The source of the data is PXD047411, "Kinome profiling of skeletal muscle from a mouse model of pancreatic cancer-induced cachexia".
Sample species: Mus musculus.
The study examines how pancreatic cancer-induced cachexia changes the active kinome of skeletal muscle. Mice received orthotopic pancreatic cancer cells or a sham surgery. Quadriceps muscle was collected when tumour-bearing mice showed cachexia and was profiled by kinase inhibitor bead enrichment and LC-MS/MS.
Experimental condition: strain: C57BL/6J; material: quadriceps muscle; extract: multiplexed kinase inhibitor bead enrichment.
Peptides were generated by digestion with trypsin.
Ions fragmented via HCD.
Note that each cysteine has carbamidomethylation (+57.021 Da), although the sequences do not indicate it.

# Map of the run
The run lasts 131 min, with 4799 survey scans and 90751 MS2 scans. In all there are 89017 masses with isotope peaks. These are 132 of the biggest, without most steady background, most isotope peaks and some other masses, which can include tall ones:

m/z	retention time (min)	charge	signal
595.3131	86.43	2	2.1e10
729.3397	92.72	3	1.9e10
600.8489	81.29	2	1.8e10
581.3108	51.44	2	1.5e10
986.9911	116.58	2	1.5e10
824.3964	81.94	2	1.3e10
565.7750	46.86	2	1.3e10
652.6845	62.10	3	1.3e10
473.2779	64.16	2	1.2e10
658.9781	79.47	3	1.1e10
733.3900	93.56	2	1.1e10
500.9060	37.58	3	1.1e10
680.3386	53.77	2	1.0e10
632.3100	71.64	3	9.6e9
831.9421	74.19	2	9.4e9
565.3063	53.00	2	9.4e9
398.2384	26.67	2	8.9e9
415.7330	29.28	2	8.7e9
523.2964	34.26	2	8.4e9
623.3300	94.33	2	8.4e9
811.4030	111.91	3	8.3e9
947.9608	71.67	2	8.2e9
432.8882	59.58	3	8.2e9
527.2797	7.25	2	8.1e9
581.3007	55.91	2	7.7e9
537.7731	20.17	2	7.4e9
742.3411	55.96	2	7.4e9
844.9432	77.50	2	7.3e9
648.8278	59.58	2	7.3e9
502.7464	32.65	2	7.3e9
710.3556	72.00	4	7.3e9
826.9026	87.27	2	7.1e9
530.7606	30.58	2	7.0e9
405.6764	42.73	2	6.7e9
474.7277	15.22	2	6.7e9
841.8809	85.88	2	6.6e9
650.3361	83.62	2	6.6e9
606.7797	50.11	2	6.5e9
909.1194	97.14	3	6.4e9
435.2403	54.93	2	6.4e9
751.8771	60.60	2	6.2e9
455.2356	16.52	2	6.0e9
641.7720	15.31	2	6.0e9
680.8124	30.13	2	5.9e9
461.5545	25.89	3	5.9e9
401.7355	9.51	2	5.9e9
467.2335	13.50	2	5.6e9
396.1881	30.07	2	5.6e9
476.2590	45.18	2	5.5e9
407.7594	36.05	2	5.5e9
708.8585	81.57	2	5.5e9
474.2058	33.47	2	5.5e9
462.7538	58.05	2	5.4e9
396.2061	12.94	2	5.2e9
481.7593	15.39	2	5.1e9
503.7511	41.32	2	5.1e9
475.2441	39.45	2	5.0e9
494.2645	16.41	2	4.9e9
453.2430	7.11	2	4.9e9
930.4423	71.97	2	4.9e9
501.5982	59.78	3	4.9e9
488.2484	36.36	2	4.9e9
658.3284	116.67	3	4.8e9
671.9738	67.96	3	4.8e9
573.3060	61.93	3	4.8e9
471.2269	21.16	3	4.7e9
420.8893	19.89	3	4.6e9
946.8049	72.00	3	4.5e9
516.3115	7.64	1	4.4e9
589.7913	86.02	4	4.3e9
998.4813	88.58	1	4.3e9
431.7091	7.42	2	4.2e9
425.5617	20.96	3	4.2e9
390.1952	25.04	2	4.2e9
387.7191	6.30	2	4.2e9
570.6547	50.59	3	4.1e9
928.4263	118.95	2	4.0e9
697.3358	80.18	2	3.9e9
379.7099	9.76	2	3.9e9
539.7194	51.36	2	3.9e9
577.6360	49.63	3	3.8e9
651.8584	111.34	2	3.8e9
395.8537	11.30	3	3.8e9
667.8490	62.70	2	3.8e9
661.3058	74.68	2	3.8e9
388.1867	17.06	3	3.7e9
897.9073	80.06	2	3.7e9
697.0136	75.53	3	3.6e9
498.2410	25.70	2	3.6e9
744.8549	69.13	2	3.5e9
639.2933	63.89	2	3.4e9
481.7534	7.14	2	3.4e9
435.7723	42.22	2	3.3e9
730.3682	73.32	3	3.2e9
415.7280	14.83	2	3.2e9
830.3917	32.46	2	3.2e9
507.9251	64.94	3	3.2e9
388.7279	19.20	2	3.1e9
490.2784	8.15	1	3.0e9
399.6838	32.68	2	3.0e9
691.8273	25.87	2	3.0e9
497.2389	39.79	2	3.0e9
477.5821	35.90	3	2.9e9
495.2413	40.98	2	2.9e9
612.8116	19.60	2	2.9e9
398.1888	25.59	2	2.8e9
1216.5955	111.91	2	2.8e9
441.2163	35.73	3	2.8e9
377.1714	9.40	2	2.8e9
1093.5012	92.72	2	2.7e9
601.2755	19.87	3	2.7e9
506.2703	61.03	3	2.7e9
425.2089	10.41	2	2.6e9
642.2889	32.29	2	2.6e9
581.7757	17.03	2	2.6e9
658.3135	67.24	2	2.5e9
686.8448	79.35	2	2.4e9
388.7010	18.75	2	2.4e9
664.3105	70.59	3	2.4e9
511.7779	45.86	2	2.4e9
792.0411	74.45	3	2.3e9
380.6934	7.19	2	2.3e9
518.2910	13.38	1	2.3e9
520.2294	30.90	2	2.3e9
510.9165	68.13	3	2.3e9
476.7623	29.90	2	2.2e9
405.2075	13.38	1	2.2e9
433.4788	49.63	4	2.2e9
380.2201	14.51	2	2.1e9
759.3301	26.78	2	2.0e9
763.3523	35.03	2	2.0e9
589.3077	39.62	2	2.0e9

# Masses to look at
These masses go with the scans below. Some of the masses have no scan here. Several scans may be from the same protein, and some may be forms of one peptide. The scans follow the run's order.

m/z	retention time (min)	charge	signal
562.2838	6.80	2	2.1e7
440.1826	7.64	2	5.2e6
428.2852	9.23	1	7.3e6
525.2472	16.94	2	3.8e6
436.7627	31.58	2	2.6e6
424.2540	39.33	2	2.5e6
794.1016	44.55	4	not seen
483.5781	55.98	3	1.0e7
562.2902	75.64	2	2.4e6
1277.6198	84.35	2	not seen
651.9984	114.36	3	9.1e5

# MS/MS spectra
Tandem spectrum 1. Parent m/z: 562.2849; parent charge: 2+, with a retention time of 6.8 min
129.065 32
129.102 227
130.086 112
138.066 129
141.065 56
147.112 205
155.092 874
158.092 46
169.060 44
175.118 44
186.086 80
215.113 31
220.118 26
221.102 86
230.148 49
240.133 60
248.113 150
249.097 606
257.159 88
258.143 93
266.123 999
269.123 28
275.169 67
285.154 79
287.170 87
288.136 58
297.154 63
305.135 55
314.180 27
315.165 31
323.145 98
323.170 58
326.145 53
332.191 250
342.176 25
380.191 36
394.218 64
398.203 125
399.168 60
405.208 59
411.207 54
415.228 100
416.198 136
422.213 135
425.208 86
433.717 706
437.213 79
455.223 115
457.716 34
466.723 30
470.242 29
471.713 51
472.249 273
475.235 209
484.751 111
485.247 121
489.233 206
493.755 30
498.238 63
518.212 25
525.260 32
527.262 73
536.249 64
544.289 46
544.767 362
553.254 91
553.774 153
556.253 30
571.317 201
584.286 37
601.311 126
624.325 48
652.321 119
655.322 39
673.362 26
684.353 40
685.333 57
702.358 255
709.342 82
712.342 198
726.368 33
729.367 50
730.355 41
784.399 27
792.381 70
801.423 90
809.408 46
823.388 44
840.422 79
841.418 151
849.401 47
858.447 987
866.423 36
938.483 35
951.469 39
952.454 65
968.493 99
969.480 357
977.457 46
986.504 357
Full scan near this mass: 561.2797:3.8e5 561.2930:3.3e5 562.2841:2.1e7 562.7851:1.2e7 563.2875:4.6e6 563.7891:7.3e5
Peaks accounted for: none made
Candidates, best first: unassigned

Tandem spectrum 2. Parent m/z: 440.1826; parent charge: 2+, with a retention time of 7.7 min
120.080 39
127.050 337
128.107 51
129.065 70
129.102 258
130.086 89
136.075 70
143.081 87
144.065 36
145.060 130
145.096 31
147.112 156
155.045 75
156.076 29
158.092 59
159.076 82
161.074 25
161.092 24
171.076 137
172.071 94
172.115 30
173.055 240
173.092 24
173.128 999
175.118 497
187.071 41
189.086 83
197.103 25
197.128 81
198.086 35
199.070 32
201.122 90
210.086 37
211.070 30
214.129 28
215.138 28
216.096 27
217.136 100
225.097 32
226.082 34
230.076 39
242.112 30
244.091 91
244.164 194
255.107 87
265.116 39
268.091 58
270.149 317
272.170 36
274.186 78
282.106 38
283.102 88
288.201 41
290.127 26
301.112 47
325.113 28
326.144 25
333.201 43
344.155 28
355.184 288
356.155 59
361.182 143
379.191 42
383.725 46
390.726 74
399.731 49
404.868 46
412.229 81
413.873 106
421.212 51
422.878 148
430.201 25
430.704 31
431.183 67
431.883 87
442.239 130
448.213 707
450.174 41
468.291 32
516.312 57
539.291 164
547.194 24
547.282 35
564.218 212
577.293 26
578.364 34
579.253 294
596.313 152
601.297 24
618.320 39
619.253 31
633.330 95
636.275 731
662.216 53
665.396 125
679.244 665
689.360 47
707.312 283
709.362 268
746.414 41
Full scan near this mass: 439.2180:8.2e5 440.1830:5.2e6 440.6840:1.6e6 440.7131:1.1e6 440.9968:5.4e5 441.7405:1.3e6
Peaks accounted for: y1 at 175.118; y3 at 361.182; y4 at 448.213; y5 at 579.253; y5^2 at 290.127; y6 at 636.275; y7 at 707.312; b2 at 173.055; b3 at 244.091; b4 at 301.112; y1-17 at 158.092; y3-17 at 344.155; y4-18 at 430.201; y6-17 at 619.253; b2-18 at 155.045; b3-18 at 226.082; b4-18 at 283.102; a2 at 145.060; a3 at 216.096
Candidates, best first: {"GDAGMSGER": 0.99}
Source protein: Collagen alpha-2(IV) chain (Col4a2, P08122)

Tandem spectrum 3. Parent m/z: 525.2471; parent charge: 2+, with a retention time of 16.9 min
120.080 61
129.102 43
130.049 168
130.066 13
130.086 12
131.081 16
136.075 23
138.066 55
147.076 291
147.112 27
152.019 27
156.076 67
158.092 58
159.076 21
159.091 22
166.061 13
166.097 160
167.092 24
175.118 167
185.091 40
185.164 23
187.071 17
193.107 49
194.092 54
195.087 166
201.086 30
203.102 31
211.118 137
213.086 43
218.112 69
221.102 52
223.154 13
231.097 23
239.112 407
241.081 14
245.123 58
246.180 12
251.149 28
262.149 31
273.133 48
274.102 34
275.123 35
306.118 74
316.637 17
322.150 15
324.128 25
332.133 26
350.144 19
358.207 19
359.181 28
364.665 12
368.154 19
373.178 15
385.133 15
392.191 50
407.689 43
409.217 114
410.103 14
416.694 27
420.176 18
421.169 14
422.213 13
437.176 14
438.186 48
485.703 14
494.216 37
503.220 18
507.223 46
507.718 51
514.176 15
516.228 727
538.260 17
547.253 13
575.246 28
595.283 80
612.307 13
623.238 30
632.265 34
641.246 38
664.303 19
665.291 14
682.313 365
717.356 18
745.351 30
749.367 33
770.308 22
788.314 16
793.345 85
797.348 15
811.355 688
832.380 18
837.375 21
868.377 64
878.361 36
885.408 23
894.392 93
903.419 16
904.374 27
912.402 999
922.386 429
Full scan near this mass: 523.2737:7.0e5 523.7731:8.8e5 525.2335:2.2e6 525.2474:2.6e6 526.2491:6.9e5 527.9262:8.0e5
Peaks accounted for: y1 at 147.076; y2 at 218.112; y6 at 612.307; y7 at 749.367; b3 at 438.186; b4 at 575.246; b5 at 632.265; b5^2 at 316.637; b6 at 745.351; b6^2 at 373.178; b7 at 832.380; b7^2 at 416.694; b8 at 903.419; y1-17 at 130.049; y2-17 at 201.086; y6-17 at 595.283; b3-18 at 420.176; b6-17^2 at 364.665; b7-18^2 at 407.689; b8-18 at 885.408; a2 at 273.133; a4 at 547.253; a6 at 717.356; imm(W) at 159.091
Candidates, best first: {"NWHHGLSAQ": 0.80, "something else": 0.20}
Source protein: Isoform 5 of LIM domain-binding protein 3 (Ldb3, Q9JKS4-5), if the peptide is right

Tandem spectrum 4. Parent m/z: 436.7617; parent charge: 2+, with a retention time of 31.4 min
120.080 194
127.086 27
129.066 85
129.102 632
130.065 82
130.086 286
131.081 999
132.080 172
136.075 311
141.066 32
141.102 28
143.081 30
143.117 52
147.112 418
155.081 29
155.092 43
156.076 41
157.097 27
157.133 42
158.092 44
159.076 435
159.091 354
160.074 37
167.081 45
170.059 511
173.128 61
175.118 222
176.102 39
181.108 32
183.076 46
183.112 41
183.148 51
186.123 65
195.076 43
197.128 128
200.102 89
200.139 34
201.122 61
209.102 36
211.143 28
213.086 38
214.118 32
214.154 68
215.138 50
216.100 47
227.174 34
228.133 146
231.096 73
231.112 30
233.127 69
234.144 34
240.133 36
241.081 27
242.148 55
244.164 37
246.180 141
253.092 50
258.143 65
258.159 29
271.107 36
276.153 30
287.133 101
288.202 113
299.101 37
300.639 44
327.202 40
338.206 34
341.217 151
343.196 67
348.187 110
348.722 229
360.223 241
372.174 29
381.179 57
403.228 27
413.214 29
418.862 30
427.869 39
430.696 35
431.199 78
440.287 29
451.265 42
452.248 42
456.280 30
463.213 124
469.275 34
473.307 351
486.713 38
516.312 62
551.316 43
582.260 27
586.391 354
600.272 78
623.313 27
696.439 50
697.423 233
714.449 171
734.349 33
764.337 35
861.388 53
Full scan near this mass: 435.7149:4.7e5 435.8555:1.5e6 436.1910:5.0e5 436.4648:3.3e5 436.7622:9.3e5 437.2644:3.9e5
Peaks accounted for: y1 at 147.112; y2 at 246.180; y3 at 360.223; y4 at 473.307; y5 at 586.391; y6 at 714.449; b2 at 159.076; b3 at 287.133; y1-18 at 129.102; y1-17 at 130.086; y3-17 at 343.196; y4-17 at 456.280; y6-17 at 697.423; b2-18 at 141.066; a2 at 131.081; int. LNV at 327.202; int. ILN at 341.217; int. ILNV at 440.287; int. QILN at 469.275
Candidates, best first: {"SAQILNVK": 0.99}
Source protein: Isoform 5 of LIM domain-binding protein 3 (Ldb3, Q9JKS4-5)

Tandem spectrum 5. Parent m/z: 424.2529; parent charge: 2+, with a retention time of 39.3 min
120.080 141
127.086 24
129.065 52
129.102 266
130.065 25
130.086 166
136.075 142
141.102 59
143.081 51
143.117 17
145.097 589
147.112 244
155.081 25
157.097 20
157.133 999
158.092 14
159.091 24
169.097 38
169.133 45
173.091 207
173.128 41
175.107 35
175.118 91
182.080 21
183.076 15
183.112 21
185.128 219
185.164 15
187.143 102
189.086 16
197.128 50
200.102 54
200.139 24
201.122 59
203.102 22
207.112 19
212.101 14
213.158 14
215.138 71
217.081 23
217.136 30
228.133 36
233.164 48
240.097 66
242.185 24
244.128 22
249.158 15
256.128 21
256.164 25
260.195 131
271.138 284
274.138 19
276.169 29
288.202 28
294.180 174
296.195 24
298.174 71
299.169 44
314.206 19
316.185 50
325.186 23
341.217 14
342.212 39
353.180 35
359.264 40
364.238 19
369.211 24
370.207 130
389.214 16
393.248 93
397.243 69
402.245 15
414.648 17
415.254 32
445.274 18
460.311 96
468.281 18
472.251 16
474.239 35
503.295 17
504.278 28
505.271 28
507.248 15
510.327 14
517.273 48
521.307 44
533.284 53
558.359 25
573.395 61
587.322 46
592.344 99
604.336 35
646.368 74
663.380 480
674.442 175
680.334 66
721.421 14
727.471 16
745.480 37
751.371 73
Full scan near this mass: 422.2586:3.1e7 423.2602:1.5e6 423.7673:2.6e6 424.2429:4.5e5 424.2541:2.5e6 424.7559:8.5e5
Peaks accounted for: y1 at 147.112; y3 at 393.248; y4 at 521.307; y5 at 592.344; y6 at 663.380; b2 at 185.128; b3 at 256.164; y1-18 at 129.102; y1-17 at 130.086; y4-18 at 503.295; y4-17 at 504.278; a2 at 157.133; int. AAQ at 271.138; imm(F) at 120.080
Candidates, best first: {"ALAAQFVK": 0.95}
Source protein: Meiosis regulator and mRNA stability factor 1 (Marf1, Q8BJ34)

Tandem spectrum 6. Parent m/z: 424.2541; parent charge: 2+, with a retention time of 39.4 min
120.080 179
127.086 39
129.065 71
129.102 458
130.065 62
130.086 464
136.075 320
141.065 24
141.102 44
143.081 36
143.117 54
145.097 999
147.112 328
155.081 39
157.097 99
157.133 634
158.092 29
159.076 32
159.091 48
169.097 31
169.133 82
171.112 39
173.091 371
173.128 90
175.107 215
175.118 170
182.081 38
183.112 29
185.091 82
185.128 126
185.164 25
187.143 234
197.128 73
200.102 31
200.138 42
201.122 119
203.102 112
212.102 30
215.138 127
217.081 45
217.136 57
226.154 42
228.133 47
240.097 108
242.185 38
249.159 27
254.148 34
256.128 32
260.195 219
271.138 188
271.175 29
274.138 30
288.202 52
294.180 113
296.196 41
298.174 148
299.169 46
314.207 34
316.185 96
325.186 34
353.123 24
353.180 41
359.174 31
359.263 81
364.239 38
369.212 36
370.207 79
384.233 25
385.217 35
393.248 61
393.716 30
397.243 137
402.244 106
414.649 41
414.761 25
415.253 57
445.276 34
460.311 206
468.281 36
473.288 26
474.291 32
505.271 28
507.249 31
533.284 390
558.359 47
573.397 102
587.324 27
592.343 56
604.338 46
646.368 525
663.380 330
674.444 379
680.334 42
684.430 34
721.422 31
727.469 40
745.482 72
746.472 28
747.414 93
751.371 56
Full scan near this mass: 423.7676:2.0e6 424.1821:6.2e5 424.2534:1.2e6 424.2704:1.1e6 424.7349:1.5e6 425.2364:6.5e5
Same precursor as scan 5 and at about the same time. Recurring here: that scan's b2, y1, y3, y5 and y6.
Peaks accounted for: y1 at 147.112; y3 at 393.248; y5 at 592.343; y6 at 663.380; b2 at 185.128; y1-18 at 129.102; y1-17 at 130.086; a2 at 157.133; p-18^2 at 415.253; int. AAQ at 271.138; imm(F) at 120.080
Candidates, best first: {"ALAAQFVK": 0.55, "TLTVSGLR with an M+1 precursor": 0.20, "something else": 0.25}
More than one sequence is compatible with the scan.
Source protein: Meiosis regulator and mRNA stability factor 1 (Marf1, Q8BJ34), if the peptide is right

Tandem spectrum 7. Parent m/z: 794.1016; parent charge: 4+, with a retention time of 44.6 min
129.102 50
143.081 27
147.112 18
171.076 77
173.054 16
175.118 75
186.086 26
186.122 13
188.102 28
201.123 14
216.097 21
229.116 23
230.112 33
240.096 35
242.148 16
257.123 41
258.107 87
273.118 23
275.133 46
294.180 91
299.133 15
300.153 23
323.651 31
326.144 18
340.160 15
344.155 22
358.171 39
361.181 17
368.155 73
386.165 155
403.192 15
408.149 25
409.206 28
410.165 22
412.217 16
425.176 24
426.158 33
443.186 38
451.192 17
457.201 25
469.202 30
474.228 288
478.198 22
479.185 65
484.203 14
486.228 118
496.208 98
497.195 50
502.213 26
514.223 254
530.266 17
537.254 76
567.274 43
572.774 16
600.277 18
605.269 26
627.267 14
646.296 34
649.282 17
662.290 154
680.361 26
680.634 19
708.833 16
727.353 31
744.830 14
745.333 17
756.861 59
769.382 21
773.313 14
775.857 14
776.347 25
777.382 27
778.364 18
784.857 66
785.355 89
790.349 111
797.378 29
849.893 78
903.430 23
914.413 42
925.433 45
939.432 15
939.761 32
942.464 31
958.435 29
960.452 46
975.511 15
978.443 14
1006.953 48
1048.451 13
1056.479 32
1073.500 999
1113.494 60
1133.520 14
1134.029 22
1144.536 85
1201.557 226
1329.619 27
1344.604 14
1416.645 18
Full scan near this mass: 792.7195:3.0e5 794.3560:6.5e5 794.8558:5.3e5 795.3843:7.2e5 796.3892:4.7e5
Peaks accounted for: y1 at 175.118; y6 at 662.290; y11 at 1073.500; y11^2 at 537.254; y15^2 at 756.861; y17^2 at 849.893; y18^2 at 914.413; y19^2 at 978.443; y20^2 at 1006.953; y21^2 at 1056.479; y23^2 at 1133.520; y28^3 at 939.432; y29^3 at 958.435; b2 at 173.054; a3 at 273.118; int. P(+15.99)GS-18 at 240.096; int. P(+15.99)GS at 258.107; int. GSPG at 299.133; y28^3 M+1 at 939.761; y23^2 M+1 at 1134.029
Candidates, best first: {"GDQGPMGHQGPVGQEGEP(+15.99)GRP(+15.99)GSPGLP(+15.99)GM(+15.99)P(+15.99)GR": 0.05, "GDQGPMGHQGPVGQEGEP(+15.99)GRP(+15.99)GSP(+15.99)GLP(+15.99)GMP(+15.99)GR": 0.05, "GDQGPMGHQGPVGQEGEPGRP(+15.99)GSP(+15.99)GLP(+15.99)GM(+15.99)P(+15.99)GR": 0.05, "GDQGPMGHQGPVGQEGEP(+15.99)GRPGSP(+15.99)GLP(+15.99)GM(+15.99)P(+15.99)GR": 0.05, "something else": 0.80}
The peaks do not settle the modification site.
Source protein: Collagen alpha-2(IV) chain (Col4a2, P08122), if the peptide is right

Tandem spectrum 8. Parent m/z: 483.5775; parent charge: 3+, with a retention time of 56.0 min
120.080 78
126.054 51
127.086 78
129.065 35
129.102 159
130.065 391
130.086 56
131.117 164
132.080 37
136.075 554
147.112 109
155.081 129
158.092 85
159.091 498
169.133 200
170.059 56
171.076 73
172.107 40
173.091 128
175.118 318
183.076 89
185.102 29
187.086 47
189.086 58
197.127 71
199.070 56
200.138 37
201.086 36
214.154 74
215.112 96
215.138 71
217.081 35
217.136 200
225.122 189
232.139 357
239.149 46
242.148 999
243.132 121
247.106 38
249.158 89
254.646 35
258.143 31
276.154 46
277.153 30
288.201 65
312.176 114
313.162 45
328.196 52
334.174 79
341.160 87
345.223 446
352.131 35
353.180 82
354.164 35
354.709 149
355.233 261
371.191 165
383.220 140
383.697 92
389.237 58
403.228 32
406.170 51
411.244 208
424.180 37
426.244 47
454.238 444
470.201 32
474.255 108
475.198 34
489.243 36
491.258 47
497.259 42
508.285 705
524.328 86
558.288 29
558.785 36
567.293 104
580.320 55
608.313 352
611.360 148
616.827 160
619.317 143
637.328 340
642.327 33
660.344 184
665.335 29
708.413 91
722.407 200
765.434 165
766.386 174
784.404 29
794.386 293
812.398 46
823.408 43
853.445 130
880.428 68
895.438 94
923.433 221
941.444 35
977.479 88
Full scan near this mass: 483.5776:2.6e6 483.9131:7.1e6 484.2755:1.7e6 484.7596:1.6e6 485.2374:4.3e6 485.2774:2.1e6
Peaks accounted for: y1 at 175.118; y2 at 232.139; y3 at 345.223; y4 at 508.285; y4^2 at 254.646; y5 at 637.328; y6 at 823.408; y7 at 880.428; y8 at 977.479; y8^2 at 489.243; y9^2 at 567.293; y10^2 at 616.827; y11^2 at 660.344; b2 at 217.081; b7 at 812.398; b8 at 941.444; y1-17 at 158.092; y2-17 at 215.112; y3-17 at 328.196; y4-17 at 491.258; y5-18 at 619.317; y9-18^2 at 558.288; y9-17^2 at 558.785; b2-18 at 199.070; b4-18 at 454.238; b6-18 at 608.313; b7-18 at 794.386; b8-18 at 923.433; a2 at 189.086; a7 at 784.404; int. PG-28 at 127.086; int. PG at 155.081; int. YL-28 at 249.158; int. YL at 277.153; int. YLG at 334.174; int. PGW at 341.160; int. PGWE at 470.201; int. RPGW at 497.259; imm(Y) at 136.075; imm(W) at 159.091
Candidates, best first: {"ESVRPGWEYLGR": 0.99}
Source protein: Protein-cysteine N-palmitoyltransferase HHAT-like protein (Hhatl, Q9D1G3)

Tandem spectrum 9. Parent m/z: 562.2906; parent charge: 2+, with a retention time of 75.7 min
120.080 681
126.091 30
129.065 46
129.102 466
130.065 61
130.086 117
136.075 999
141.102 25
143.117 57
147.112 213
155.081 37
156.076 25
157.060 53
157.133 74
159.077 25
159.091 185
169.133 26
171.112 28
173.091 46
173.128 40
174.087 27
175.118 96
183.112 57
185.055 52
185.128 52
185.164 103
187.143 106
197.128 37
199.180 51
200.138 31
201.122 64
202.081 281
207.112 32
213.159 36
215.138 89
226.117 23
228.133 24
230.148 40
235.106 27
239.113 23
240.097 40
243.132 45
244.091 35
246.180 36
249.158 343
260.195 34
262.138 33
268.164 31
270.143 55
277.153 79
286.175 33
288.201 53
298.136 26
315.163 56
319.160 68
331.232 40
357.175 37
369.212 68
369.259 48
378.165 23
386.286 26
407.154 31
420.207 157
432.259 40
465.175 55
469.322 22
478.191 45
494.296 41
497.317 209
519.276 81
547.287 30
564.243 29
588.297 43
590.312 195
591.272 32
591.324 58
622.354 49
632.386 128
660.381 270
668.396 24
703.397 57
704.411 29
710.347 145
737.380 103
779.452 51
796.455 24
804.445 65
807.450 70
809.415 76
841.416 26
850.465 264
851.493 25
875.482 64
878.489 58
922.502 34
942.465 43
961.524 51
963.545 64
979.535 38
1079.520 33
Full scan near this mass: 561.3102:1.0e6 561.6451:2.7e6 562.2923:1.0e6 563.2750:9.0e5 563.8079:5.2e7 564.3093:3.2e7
Peaks accounted for: y1 at 147.112; y2 at 246.180; y3 at 432.259; y4 at 547.287; y5 at 710.347; y6 at 809.415; y7 at 922.502; b2 at 202.081; b3 at 315.163; y1-18 at 129.102; y1-17 at 130.086; b2-17 at 185.055; b3-17 at 298.136; a2 at 174.087; int. VYD at 378.165; int. YDW at 465.175; int. VYDW at 564.243; imm(Y) at 136.075; imm(W) at 159.091
Candidates, best first: {"SNLVYDWVK": 0.99}
Source protein: Protein-cysteine N-palmitoyltransferase HHAT-like protein (Hhatl, Q9D1G3)

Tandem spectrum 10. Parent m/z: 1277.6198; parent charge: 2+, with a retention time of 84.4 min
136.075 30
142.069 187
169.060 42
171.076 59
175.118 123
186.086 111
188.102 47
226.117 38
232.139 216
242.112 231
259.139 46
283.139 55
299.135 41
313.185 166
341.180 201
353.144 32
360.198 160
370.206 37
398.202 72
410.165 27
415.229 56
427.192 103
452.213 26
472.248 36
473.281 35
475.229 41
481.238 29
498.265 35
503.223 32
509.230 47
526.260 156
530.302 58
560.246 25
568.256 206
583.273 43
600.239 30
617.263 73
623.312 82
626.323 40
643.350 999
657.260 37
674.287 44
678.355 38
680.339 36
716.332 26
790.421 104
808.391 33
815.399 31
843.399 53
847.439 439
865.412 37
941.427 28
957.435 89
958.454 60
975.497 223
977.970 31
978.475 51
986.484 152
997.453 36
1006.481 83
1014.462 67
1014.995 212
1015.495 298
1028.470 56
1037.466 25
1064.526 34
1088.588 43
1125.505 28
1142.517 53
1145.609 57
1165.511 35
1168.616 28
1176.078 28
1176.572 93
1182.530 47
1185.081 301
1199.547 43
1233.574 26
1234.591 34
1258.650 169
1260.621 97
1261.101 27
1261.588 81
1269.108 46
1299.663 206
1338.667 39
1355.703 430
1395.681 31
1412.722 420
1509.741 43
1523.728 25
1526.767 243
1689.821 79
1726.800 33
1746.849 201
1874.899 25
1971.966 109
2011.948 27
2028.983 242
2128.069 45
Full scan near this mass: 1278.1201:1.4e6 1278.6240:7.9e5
Peaks accounted for: y1 at 175.118; y2 at 232.139; y3 at 360.198; y4 at 473.281; y5 at 530.302; y6 at 643.350; y7 at 790.421; y8 at 847.439; y9 at 975.497; y10 at 1088.588; y11 at 1145.609; y12 at 1258.650; y13 at 1355.703; y13^2 at 678.355; y14 at 1412.722; y15 at 1526.767; y16 at 1689.821; y17 at 1746.849; y18 at 1874.899; y19 at 1971.966; y19^2 at 986.484; y20 at 2028.983; y20^2 at 1014.995; y21^2 at 1064.526; y24^2 at 1185.081; b2 at 186.086; b3 at 299.135; b5 at 427.192; b6 at 526.260; b8 at 680.339; b9 at 808.391; b10 at 865.412; b11 at 1028.470; b12 at 1142.517; b13 at 1199.547; y6-17 at 626.323; y13-17 at 1338.667; y15-17 at 1509.741; y19-17^2 at 977.970; y20-17 at 2011.948; y20-17^2 at 1006.481; y24-17^2 at 1176.572; b2-17 at 169.060; b5-17 at 410.165; b6-17 at 509.230; a6 at 498.265; p-17^2 at 1269.108; int. P(+15.99)G at 171.076; int. PQ at 226.117; int. QP(+15.99) at 242.112; int. GPQ at 283.139; int. P(+15.99)GAV at 341.180; int. P(+15.99)GAVG at 398.202; int. PQGYN at 560.246; int. PQGYNG at 617.263; imm(Y) at 136.075; y19-17^2 M+1 at 978.475; y20^2 M+1 at 1015.495
Candidates, best first: {"GQP(+15.99)GAVGPQGYNGPP(+15.99)GLQGFP(+15.99)GLQGR": 0.70, "something else": 0.30}
Source protein: Collagen alpha-2(IV) chain (Col4a2, P08122), if the peptide is right

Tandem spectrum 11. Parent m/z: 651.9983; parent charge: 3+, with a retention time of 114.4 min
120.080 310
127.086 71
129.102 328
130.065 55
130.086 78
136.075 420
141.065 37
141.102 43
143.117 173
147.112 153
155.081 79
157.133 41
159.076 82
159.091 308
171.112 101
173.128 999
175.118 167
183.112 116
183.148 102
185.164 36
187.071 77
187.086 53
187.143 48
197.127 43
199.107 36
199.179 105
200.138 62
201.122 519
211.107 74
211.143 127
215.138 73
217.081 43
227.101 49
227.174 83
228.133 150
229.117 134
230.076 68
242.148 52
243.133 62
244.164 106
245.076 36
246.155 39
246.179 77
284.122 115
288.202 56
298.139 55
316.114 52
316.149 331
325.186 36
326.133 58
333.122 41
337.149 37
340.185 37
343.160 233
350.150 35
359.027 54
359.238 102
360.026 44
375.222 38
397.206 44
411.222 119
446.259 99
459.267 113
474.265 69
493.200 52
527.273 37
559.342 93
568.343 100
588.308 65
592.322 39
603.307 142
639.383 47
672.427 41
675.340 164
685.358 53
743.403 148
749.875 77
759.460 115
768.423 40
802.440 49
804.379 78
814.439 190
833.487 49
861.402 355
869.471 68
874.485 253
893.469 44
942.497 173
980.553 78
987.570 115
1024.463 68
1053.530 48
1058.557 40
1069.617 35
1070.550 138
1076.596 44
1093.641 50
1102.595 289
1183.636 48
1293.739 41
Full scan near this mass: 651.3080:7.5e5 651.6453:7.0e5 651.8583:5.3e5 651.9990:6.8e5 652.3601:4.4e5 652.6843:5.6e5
Peaks accounted for: none made
Candidates, best first: unknown

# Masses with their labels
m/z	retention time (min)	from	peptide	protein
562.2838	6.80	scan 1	unlabelled	-
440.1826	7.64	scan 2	GDAGMSGER	Col4a2
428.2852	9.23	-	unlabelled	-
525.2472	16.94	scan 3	NWHHGLSAQ (uncertain)	Ldb3, if the peptide is right
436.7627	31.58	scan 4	SAQILNVK	Ldb3
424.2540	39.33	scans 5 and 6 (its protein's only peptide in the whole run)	ALAAQFVK	Marf1 (rests on one peptide)
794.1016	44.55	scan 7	GDQGPMGHQGPVGQEGEP(+15.99)GRP(+15.99)GSPGLP(+15.99)GM(+15.99)P(+15.99)GR (only a guess)	Col4a2, if the peptide is right
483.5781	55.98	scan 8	ESVRPGWEYLGR	Hhatl
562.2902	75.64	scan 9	SNLVYDWVK	Hhatl
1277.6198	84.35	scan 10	GQP(+15.99)GAVGPQGYNGPP(+15.99)GLQGFP(+15.99)GLQGR (uncertain)	Col4a2, if the peptide is right
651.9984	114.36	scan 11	unlabelled	-

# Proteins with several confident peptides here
- Scans 8 and 9: 2 peptides of Protein-cysteine N-palmitoyltransferase HHAT-like protein (Hhatl, Q9D1G3). These scans cover residues 45-56 and 293-301 of its 503 residues.